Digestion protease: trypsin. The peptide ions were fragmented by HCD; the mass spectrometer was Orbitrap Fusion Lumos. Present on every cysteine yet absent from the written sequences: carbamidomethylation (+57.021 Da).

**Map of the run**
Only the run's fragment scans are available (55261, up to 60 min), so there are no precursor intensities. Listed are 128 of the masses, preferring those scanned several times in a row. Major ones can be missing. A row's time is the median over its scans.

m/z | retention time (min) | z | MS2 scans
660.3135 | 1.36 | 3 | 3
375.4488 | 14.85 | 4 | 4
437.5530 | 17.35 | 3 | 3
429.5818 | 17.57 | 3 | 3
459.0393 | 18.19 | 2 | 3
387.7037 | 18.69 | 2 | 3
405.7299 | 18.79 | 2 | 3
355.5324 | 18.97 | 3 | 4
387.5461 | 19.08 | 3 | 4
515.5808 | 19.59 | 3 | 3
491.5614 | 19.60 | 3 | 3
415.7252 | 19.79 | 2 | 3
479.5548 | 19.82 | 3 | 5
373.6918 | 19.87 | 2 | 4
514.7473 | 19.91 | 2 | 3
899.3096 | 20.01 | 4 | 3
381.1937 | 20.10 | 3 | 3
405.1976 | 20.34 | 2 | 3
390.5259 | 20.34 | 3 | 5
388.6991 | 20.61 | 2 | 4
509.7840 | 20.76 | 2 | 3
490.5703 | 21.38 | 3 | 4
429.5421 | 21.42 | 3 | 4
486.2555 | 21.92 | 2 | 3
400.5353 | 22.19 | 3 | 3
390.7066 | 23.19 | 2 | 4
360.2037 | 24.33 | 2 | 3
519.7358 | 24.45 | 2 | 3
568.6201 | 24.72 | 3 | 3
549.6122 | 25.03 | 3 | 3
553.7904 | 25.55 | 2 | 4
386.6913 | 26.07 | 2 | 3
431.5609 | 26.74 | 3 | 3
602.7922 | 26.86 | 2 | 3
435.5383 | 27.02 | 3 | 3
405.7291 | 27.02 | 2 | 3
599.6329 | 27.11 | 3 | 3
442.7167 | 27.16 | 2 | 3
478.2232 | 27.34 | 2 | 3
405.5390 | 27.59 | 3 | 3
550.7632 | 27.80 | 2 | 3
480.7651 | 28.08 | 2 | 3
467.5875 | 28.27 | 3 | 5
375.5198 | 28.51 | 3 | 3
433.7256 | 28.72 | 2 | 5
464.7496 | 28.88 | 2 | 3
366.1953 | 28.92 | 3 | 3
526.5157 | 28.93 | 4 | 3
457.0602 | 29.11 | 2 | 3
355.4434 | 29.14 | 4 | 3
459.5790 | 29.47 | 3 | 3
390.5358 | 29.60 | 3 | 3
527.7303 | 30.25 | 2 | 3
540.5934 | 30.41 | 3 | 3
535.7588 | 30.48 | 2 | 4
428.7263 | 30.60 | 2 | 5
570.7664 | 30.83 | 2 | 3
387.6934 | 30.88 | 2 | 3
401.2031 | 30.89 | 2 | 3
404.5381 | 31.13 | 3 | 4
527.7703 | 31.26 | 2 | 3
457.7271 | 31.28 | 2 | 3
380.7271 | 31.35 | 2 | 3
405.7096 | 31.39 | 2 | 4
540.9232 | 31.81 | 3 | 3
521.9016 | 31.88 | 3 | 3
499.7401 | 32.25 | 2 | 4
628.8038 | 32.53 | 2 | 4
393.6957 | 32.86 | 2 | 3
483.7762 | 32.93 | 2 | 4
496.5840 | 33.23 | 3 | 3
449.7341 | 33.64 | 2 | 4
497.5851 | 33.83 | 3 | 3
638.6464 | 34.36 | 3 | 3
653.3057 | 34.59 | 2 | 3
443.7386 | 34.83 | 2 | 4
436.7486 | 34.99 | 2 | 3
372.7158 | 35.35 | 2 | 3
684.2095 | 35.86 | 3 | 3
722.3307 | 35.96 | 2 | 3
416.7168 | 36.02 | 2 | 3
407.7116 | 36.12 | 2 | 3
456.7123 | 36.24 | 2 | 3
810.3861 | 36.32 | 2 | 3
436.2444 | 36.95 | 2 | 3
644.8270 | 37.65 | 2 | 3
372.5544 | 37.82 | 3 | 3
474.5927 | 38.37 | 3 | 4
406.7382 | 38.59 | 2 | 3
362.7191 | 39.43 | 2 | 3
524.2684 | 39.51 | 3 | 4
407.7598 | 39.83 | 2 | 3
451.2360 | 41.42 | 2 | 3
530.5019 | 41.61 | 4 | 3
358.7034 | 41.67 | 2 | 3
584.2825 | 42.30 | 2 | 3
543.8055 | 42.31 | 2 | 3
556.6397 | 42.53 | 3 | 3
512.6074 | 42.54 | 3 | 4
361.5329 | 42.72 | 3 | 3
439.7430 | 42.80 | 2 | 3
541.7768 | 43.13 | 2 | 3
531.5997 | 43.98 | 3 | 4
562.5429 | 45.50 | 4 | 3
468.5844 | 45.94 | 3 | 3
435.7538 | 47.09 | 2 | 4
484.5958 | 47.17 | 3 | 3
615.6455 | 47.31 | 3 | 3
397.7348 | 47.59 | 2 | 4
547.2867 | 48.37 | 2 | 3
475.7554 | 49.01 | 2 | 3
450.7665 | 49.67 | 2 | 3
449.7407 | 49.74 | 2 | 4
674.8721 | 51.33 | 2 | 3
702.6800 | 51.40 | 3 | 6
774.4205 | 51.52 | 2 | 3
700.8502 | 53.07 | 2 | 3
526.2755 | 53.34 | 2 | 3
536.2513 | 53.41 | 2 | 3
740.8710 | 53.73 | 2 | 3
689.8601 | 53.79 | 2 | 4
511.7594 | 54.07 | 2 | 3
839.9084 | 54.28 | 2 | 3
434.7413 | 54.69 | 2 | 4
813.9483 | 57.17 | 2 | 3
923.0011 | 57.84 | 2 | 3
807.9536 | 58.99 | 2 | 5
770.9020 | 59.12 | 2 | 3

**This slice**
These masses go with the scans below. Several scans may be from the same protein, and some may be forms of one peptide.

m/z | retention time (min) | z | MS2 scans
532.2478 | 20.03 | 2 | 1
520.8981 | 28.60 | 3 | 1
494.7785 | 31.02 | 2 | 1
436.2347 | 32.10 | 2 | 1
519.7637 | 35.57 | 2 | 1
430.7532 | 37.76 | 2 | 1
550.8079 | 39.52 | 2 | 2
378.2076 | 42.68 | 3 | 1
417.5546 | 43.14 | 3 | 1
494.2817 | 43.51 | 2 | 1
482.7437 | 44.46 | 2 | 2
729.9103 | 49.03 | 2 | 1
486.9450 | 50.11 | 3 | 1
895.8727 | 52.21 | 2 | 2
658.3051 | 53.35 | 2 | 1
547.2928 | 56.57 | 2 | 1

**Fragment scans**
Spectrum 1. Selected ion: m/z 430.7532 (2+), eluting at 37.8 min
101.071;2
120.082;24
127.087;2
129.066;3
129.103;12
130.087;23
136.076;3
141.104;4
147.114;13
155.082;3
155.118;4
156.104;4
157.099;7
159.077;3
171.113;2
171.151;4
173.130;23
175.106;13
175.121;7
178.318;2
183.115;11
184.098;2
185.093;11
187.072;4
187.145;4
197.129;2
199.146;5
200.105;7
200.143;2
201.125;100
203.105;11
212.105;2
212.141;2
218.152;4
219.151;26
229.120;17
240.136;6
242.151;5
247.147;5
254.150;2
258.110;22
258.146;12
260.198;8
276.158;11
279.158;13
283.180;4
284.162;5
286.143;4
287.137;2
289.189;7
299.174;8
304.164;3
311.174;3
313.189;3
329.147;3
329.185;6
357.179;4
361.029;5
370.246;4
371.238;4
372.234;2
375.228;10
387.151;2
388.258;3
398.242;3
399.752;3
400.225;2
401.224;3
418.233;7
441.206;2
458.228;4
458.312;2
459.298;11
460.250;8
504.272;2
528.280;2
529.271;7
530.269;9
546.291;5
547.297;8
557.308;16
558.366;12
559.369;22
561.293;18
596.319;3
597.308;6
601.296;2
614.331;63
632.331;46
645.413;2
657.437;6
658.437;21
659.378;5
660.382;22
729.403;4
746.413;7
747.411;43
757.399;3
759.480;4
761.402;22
Potential peptides:
1) LSLQEAAK with an M+1 precursor	99%
Assignments: [(201.125, "b2"), (747.411, "y7 13C"), (130.087, "y1-NH3"), (173.130, "a2"), (660.382, "y6 13C"), (147.114, "y1"), (129.103, "y1-H2O"), (183.115, "b2-H2O"), (547.297, "y5 13C"), (289.189, "y3"), (529.271, "y5-NH3"), (746.413, "y7"), (418.233, "y4"), (329.185, "SLQ internal"), (659.378, "y6"), (546.291, "y5"), (458.228, "SLQE internal"), (218.152, "y2"), (311.174, "SLQ-H2O internal"), (329.147, "QEA internal"), (400.225, "y4-H2O"), (200.143, "y2-H2O"), (101.071, "Q immonium"), (528.280, "y5-H2O")]

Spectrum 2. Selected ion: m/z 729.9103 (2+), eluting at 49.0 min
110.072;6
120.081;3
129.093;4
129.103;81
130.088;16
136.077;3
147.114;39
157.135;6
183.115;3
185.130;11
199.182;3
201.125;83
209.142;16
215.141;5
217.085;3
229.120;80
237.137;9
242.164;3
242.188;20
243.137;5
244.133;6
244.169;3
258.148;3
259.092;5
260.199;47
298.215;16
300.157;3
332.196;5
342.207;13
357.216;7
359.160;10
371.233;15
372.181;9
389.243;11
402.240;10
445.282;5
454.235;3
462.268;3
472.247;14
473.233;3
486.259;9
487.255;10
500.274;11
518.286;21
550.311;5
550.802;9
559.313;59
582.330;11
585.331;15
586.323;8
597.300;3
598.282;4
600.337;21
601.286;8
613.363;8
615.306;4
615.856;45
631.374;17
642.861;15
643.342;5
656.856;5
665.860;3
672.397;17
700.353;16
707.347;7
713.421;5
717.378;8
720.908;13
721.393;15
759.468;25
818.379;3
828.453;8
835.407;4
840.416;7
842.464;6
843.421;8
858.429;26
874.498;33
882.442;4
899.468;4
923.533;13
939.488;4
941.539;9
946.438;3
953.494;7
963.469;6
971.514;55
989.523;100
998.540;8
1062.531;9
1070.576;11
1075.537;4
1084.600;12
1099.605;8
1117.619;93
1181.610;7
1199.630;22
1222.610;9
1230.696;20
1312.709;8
Potential peptides:
1) DLIKDDKIEELK	99%
Assignments: [(989.523, "y8"), (1117.619, "y9"), (201.125, "a2"), (129.103, "y1-H2O"), (229.120, "b2"), (559.313, "y9^2"), (971.514, "y8-H2O"), (260.199, "y2"), (615.856, "y10^2"), (147.114, "y1"), (874.498, "y7"), (759.468, "y6"), (1199.630, "b10"), (518.286, "y4"), (1230.696, "y10"), (242.188, "y2-H2O"), (672.397, "y11^2"), (631.374, "y5"), (700.353, "b6"), (130.088, "y1-NH3"), (721.393, "prec-NH3^2"), (371.233, "y3-H2O"), (585.331, "b5"), (472.247, "IKDD internal"), (923.533, "b8-H2O"), (342.207, "b3"), (720.908, "prec-H2O^2"), (500.274, "y4-H2O"), (389.243, "y3"), (1070.576, "b9"), (359.160, "KDD internal"), (487.255, "KDDK internal"), (550.802, "y9-NH3^2"), (372.181, "IEE internal"), (486.259, "y8-H2O^2"), (941.539, "b8"), (828.453, "b7"), (613.363, "y5-H2O"), (1099.605, "y9-H2O"), (1312.709, "b11"), (1181.610, "b10-H2O"), (357.216, "IKD internal"), (244.133, "KD internal"), (656.856, "b11^2"), (215.141, "IE-CO internal"), (243.137, "IE internal"), (550.311, "y9-H2O^2"), (259.092, "EE internal"), (462.268, "b8-H2O^2")]

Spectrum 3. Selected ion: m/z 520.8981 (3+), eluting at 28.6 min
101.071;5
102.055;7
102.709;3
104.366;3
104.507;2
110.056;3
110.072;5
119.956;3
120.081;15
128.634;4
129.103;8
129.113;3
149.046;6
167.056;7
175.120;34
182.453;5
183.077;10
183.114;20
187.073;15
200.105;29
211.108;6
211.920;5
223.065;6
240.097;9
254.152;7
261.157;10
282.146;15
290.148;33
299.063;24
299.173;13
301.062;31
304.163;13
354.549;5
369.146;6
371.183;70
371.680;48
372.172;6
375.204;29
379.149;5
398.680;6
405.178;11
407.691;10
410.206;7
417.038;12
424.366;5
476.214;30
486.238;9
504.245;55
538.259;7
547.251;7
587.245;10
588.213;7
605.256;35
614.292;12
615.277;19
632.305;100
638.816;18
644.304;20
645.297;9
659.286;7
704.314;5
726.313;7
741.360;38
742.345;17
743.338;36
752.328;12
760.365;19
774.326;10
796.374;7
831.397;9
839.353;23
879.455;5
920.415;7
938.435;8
Potential peptides:
1) ENNQHVSFEADDR	99%
Assignments: [(605.256, "y5"), (175.120, "y1"), (290.148, "y2"), (476.214, "y4"), (839.353, "y7"), (120.081, "F immonium"), (752.328, "y6"), (405.178, "y3"), (587.245, "y5-H2O"), (938.435, "y8"), (102.055, "a1"), (920.415, "y8-H2O"), (110.072, "H immonium"), (704.314, "b6-H2O"), (101.071, "Q immonium"), (129.113, "R immonium")]

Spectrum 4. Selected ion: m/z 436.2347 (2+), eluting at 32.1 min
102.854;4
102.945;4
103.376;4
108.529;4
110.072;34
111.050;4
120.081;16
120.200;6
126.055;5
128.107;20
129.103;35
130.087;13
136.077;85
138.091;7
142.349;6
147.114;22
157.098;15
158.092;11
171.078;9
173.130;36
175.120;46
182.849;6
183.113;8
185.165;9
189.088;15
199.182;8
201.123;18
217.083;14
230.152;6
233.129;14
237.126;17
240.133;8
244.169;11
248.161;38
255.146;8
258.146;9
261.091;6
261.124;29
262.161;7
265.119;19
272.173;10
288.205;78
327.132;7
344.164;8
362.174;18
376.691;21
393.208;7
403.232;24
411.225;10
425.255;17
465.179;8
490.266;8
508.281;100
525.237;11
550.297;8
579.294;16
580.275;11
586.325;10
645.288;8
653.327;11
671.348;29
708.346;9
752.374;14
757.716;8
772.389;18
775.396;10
Potential peptides:
1) VTYPYTK	99%
Assignments: [(508.281, "y4"), (136.077, "Y immonium"), (248.161, "y2"), (173.130, "a2"), (129.103, "y1-H2O"), (671.348, "y5"), (147.114, "y1"), (772.389, "y6"), (362.174, "TYP internal"), (201.123, "b2"), (130.087, "y1-NH3"), (525.237, "TYPY internal"), (653.327, "y5-H2O"), (411.225, "y3"), (490.266, "y4-H2O"), (344.164, "TYP-H2O internal"), (183.113, "b2-H2O"), (230.152, "y2-H2O")]

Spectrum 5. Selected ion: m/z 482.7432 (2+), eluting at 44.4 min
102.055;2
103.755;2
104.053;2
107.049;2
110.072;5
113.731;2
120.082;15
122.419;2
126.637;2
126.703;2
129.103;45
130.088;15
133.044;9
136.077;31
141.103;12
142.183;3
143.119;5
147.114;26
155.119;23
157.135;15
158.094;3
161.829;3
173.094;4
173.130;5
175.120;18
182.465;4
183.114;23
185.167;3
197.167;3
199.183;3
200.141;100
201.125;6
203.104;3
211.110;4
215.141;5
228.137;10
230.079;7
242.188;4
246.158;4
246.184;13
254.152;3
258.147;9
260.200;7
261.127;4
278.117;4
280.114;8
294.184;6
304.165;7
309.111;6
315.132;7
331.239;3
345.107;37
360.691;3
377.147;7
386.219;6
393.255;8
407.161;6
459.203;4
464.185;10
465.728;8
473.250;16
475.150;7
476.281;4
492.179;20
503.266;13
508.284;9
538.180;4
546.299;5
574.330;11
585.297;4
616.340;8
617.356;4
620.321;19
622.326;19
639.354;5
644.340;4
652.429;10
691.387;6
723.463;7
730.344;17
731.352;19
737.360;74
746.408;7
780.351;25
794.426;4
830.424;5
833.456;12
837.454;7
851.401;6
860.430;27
Potential peptides:
1) NIDNDFVK	99%
Assignments: [(200.141, "a2"), (737.360, "y6"), (129.103, "y1-H2O"), (345.107, "DND internal"), (147.114, "y1"), (492.179, "DNDF internal"), (622.326, "y5"), (130.088, "y1-NH3"), (120.082, "F immonium"), (246.184, "y2"), (228.137, "b2"), (508.284, "y4"), (393.255, "y3"), (377.147, "NDF internal"), (211.110, "b2-NH3")]

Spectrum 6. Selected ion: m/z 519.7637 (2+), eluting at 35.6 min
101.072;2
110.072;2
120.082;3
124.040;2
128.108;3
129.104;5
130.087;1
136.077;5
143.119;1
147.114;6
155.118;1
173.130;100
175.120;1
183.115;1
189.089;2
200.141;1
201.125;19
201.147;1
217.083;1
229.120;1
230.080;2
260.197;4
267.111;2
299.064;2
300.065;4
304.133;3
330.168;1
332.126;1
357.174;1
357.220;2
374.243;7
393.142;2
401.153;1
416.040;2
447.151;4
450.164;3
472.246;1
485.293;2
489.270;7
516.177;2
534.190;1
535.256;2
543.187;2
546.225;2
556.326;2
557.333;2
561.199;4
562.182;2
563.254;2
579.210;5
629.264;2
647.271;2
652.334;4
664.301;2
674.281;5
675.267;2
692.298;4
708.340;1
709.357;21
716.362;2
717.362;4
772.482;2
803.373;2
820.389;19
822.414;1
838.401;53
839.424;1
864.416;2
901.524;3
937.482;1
Potential peptides:
1) TVEGYDNIK	99%
Assignments: [(173.130, "a2"), (838.401, "y7"), (709.357, "y6"), (820.389, "y7-H2O"), (201.125, "b2"), (489.270, "y4"), (374.243, "y3"), (147.114, "y1"), (136.077, "Y immonium"), (129.104, "y1-H2O"), (260.197, "y2"), (652.334, "y5"), (450.164, "GYDN internal"), (647.271, "b6-H2O"), (230.080, "DN internal"), (357.220, "y3-NH3"), (393.142, "YDN internal"), (472.246, "y4-NH3"), (130.087, "y1-NH3"), (229.120, "VE internal"), (330.168, "b3"), (183.115, "b2-H2O")]

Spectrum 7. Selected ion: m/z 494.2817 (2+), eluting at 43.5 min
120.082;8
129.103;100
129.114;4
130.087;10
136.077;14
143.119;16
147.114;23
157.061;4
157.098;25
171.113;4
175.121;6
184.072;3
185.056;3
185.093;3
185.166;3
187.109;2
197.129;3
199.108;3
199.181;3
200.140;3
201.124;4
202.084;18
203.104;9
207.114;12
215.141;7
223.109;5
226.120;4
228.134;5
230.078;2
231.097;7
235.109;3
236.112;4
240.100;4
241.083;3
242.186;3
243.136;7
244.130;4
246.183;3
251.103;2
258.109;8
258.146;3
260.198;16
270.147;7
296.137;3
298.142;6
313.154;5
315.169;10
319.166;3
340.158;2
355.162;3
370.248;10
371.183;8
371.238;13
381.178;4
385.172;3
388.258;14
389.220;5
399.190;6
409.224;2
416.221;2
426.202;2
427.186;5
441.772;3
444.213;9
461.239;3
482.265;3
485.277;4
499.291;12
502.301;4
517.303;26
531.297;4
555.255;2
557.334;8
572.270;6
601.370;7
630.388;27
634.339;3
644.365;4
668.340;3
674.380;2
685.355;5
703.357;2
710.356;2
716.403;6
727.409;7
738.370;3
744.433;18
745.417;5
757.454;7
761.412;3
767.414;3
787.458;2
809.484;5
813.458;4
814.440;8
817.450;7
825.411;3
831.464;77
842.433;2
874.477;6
Potential peptides:
1) GVSNLEQLK	99%
Assignments: [(129.103, "a2"), (831.464, "y7"), (630.388, "y5"), (517.303, "y4"), (157.098, "b2"), (147.114, "y1"), (202.084, "SN internal"), (744.433, "y6"), (260.198, "y2"), (388.258, "y3"), (499.291, "y4-H2O"), (370.248, "y3-H2O"), (315.169, "SNL internal"), (130.087, "y1-NH3"), (444.213, "SNLE internal"), (814.440, "y7-NH3"), (258.109, "EQ internal"), (215.141, "LE-CO internal"), (243.136, "LE internal"), (727.409, "y6-NH3"), (228.134, "NL internal"), (226.120, "b3-H2O"), (485.277, "prec-H2O^2"), (240.100, "EQ-H2O internal"), (244.130, "b3"), (813.458, "y7-H2O"), (200.140, "NL-CO internal"), (242.186, "y2-H2O"), (184.072, "SN-H2O internal"), (710.356, "b7-H2O"), (187.109, "VS internal")]

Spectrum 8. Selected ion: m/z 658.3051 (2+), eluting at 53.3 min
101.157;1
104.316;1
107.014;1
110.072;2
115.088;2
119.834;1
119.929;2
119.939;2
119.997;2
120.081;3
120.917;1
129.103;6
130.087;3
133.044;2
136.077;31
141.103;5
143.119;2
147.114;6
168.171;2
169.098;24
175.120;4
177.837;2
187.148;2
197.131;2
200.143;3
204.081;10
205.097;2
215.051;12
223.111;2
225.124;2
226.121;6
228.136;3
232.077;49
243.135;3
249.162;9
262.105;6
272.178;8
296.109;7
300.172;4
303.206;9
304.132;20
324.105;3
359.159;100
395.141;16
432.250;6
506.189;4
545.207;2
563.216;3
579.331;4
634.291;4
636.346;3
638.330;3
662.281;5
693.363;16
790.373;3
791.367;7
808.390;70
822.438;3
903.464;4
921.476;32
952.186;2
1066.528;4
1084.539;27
Potential peptides:
1) ACYIN(+0.98)GGFEGVK	99%
Assignments: [(808.390, "y8"), (232.077, "b2"), (921.476, "y9"), (136.077, "Y immonium"), (1084.539, "y10"), (693.363, "y7"), (395.141, "b3"), (204.081, "a2"), (303.206, "y3"), (791.367, "y8-NH3"), (296.109, "CY-CO internal"), (129.103, "y1-H2O"), (147.114, "y1"), (432.250, "y4"), (1066.528, "y10-H2O"), (903.464, "y9-H2O"), (120.081, "F immonium"), (790.373, "y8-H2O"), (130.087, "y1-NH3"), (636.346, "y6"), (324.105, "CY internal"), (205.097, "GF internal"), (133.044, "C(cam) immonium")]

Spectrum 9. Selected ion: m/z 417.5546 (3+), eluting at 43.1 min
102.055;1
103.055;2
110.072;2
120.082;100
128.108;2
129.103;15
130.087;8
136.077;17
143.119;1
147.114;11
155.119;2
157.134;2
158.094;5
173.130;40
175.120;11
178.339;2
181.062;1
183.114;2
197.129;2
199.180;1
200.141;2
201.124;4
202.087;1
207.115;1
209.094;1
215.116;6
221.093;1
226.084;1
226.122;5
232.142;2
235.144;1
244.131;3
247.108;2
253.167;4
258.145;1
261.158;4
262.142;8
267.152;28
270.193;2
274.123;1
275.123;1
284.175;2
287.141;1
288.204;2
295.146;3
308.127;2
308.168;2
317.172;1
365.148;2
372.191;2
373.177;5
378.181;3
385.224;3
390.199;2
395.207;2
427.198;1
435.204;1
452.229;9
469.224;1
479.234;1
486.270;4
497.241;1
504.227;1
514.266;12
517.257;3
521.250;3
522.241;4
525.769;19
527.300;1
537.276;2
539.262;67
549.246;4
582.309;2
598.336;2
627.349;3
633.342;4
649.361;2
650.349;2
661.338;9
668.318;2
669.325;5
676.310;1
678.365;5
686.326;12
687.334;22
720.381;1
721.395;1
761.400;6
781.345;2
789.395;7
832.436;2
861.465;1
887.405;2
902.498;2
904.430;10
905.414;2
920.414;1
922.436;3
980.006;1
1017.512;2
Potential peptides:
1) SLIRDEFQDK	99%
Assignments: [(120.082, "F immonium"), (173.130, "a2"), (525.769, "y8^2"), (129.103, "y1-H2O"), (514.266, "IRDE internal"), (147.114, "y1"), (262.142, "y2"), (130.087, "y1-NH3"), (373.177, "y3-NH3"), (201.124, "b2"), (517.257, "y8-NH3^2"), (385.224, "IRD internal"), (244.131, "y2-H2O"), (183.114, "b2-H2O"), (781.345, "y6"), (537.276, "y4"), (582.309, "y9^2"), (372.191, "y3-H2O"), (390.199, "y3"), (102.055, "E immonium"), (469.224, "y7^2"), (920.414, "y7-NH3"), (861.465, "b7")]

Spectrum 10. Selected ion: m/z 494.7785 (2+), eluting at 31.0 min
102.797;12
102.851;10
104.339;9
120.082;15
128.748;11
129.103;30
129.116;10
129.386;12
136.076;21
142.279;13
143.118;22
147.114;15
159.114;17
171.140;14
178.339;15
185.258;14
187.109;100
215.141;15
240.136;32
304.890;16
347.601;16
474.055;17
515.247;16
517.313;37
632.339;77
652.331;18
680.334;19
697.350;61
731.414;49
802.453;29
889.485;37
Potential peptides:
1) VSAVDTIQR	99%
Assignments: [(187.109, "b2"), (632.339, "y5"), (731.414, "y6"), (889.485, "y8"), (517.313, "y4"), (240.136, "b3-H2O"), (802.453, "y7"), (159.114, "a2"), (215.141, "TI internal"), (129.116, "R immonium")]

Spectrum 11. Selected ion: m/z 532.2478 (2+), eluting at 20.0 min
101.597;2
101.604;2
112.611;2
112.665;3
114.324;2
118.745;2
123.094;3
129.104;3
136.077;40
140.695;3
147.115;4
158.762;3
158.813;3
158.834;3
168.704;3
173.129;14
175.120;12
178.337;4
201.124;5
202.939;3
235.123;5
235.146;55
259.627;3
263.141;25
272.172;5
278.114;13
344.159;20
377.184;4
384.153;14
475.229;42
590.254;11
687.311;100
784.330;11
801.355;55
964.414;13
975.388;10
Potential peptides:
1) VYNPDGQDR	99%
Assignments: [(687.311, "y6"), (235.146, "a2"), (801.355, "y7"), (475.229, "y4"), (136.077, "Y immonium"), (263.141, "b2"), (344.159, "y6^2"), (384.153, "NPDG internal"), (964.414, "y8"), (278.114, "YN internal"), (175.120, "y1"), (590.254, "y5"), (784.330, "y7-NH3"), (377.184, "b3")]

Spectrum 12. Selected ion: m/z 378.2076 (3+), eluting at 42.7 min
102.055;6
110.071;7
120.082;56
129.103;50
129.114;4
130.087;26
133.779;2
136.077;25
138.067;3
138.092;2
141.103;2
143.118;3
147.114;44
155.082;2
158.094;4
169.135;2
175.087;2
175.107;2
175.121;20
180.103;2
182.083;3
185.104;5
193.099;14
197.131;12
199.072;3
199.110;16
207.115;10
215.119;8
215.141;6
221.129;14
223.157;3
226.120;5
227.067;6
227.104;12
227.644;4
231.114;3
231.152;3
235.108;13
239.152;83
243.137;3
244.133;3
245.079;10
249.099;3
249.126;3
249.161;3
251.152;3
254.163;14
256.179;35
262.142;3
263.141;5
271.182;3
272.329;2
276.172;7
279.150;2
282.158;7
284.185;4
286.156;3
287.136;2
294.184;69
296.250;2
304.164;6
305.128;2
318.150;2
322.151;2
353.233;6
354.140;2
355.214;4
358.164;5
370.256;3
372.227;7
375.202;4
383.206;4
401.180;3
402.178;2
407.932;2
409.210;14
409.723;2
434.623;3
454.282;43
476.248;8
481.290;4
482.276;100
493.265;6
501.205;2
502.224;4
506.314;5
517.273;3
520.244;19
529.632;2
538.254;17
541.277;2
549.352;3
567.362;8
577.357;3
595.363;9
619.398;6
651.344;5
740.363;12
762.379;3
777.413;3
Potential peptides:
1) VRPEIEDFK	99%
Assignments: [(482.276, "b4"), (239.152, "b2-NH3"), (294.184, "y2"), (120.082, "F immonium"), (129.103, "y1-H2O"), (147.114, "y1"), (454.282, "a4"), (256.179, "b2"), (130.087, "y1-NH3"), (520.244, "y4-H2O"), (538.254, "y4"), (199.110, "PE-CO internal"), (409.210, "y3"), (254.163, "RP internal"), (227.104, "PE internal"), (245.079, "ED internal"), (595.363, "b5"), (567.362, "a5"), (276.172, "y2-H2O"), (102.055, "E immonium"), (353.233, "b3"), (215.141, "EI-CO internal"), (227.067, "ED-H2O internal"), (358.164, "IED internal"), (651.344, "y5"), (129.114, "R immonium"), (383.206, "RPE internal"), (517.273, "y8^2"), (762.379, "y6-H2O"), (577.357, "b5-H2O"), (243.137, "EI internal")]

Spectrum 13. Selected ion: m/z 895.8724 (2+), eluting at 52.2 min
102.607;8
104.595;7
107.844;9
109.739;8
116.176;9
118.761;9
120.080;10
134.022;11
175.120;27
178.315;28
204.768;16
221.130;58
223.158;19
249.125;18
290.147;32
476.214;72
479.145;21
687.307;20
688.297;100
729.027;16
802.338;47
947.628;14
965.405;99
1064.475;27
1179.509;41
Potential peptides:
1) TFDTM(+15.99)DVYNPDGQ(+0.98)DR	98%
Assignments: [(688.297, "y6"), (965.405, "y8"), (476.214, "y4"), (221.130, "a2"), (802.338, "y7"), (1179.509, "y10"), (290.147, "y2"), (1064.475, "y9"), (175.120, "y1"), (479.145, "DTM(+15.99)D internal"), (249.125, "b2"), (120.080, "F immonium")]

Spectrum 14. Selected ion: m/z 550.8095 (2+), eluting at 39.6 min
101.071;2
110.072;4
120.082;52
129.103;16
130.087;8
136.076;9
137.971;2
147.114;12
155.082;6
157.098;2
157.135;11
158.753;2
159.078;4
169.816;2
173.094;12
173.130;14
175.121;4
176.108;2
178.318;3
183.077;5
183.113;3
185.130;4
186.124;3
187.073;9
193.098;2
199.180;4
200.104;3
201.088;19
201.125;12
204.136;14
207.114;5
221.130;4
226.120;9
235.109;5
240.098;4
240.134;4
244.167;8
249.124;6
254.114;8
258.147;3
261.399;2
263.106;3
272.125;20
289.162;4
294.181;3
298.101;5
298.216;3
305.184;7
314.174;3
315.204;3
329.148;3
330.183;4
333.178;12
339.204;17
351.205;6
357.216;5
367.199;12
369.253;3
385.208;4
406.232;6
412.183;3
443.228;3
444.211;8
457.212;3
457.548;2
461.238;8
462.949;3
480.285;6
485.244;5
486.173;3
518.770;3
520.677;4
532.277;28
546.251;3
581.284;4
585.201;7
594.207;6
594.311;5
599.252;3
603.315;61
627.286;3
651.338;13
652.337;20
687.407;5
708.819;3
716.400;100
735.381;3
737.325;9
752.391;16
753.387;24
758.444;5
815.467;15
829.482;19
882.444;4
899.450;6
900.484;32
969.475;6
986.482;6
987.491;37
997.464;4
Potential peptides:
1) EAAILAAQGEK	90%
Assignments: [(716.400, "y7"), (603.315, "y6"), (532.277, "y5"), (272.125, "b3"), (829.482, "y8"), (201.088, "b2"), (129.103, "y1-H2O"), (367.199, "b4-H2O"), (173.094, "a2"), (333.178, "y3"), (147.114, "y1"), (130.087, "y1-NH3"), (254.114, "b3-H2O"), (444.211, "y4-NH3"), (461.238, "y4"), (480.285, "b5-H2O"), (357.216, "a4"), (183.077, "b2-H2O"), (385.208, "b4"), (298.216, "AIL internal"), (443.228, "y4-H2O"), (258.147, "y2-H2O"), (369.253, "AAIL internal"), (101.071, "Q immonium")]
Likely also present: ISFTGSTTTGK, charge 2, m/z 550.29; its peaks: b2 201.125, y2 204.136, y3 305.184, y4 406.232, y6 594.311, y7 651.338, y9 899.450, y10 986.482

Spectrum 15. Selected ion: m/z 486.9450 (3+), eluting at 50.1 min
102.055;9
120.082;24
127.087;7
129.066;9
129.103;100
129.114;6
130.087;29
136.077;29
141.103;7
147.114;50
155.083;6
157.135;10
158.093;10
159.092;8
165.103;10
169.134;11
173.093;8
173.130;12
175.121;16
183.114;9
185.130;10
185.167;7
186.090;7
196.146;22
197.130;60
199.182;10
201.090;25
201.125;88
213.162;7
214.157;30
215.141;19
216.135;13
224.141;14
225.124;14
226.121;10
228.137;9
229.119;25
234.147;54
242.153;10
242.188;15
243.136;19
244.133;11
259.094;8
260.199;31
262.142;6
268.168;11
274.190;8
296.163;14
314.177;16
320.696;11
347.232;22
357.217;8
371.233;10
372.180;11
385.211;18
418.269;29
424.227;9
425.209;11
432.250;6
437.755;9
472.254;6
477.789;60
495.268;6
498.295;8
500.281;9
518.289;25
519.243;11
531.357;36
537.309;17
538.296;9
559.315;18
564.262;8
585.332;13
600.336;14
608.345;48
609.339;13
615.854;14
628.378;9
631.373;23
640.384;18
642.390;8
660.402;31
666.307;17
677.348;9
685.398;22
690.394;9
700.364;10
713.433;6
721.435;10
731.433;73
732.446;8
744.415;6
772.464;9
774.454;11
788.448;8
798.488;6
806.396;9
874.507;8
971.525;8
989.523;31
The same neutral mass as scan 2, at another charge. Recurring here: that scan's y1, y2, y4, y5, y7, y8, y9^2 and y10^2.
Potential peptides:
1) DLIKDDKIEELK	99%
Assignments: [(129.103, "y1-H2O"), (201.125, "a2"), (147.114, "y1"), (260.199, "y2"), (989.523, "y8"), (130.087, "y1-NH3"), (518.289, "y4"), (229.119, "b2"), (631.373, "y5"), (559.315, "y9^2"), (242.188, "y2-H2O"), (615.854, "y10^2"), (585.332, "b5"), (372.180, "IEE internal"), (371.233, "y3-H2O"), (700.364, "b6"), (500.281, "y4-H2O"), (437.755, "y7^2"), (102.055, "E immonium"), (874.507, "y7"), (357.217, "IKD internal"), (971.525, "y8-H2O"), (495.268, "y8^2")]
Likely also present: QLAELAISK, charge 2, m/z 486.79; its peaks: y2 234.147, b2 242.153, y3 347.232, y4 418.269, y5 531.357, y6 660.402, y7 731.433

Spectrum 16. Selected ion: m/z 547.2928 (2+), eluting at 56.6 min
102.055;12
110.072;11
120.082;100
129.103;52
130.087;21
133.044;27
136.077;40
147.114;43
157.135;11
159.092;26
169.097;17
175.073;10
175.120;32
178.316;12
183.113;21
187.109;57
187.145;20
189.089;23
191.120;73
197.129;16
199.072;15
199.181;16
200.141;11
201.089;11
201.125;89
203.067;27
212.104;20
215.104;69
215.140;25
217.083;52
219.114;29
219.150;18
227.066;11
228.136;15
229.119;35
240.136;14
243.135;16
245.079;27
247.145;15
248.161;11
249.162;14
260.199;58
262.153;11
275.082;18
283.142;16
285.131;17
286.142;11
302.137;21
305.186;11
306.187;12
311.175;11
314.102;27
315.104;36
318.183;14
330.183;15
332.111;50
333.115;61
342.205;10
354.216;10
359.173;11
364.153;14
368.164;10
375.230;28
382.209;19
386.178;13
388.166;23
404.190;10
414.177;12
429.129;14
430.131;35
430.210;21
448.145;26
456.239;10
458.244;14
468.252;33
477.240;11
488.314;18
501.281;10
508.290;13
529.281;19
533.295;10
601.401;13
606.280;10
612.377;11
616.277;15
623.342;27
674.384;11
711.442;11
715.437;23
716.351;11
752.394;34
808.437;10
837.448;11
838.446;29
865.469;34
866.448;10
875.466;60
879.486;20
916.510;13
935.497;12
Potential peptides:
1) AFCNLIDIK	99%
Assignments: [(120.082, "F immonium"), (191.120, "a2"), (875.466, "y7"), (260.199, "y2"), (129.103, "y1-H2O"), (147.114, "y1"), (219.114, "b2"), (375.230, "y3"), (133.044, "C(cam) immonium"), (715.437, "y6"), (388.166, "CNL internal"), (130.087, "y1-NH3"), (488.314, "y4"), (601.401, "y5"), (342.205, "LID internal"), (606.280, "b5")]

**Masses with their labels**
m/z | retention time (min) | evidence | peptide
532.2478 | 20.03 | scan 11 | VYNPDGQDR
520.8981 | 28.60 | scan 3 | ENNQHVSFEADDR
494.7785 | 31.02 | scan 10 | VSAVDTIQR
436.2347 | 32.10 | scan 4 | VTYPYTK
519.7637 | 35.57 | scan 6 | TVEGYDNIK
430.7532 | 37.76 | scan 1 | LSLQEAAK with an M+1 precursor
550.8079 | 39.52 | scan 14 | EAAILAAQGEK
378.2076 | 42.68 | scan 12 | VRPEIEDFK
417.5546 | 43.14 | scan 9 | SLIRDEFQDK
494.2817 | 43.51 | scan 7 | GVSNLEQLK
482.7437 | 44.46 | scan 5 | NIDNDFVK
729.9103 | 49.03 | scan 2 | DLIKDDKIEELK
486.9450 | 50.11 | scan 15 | DLIKDDKIEELK
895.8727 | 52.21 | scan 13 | TFDTM(+15.99)DVYNPDGQ(+0.98)DR
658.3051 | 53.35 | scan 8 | ACYIN(+0.98)GGFEGVK
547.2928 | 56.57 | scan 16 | AFCNLIDIK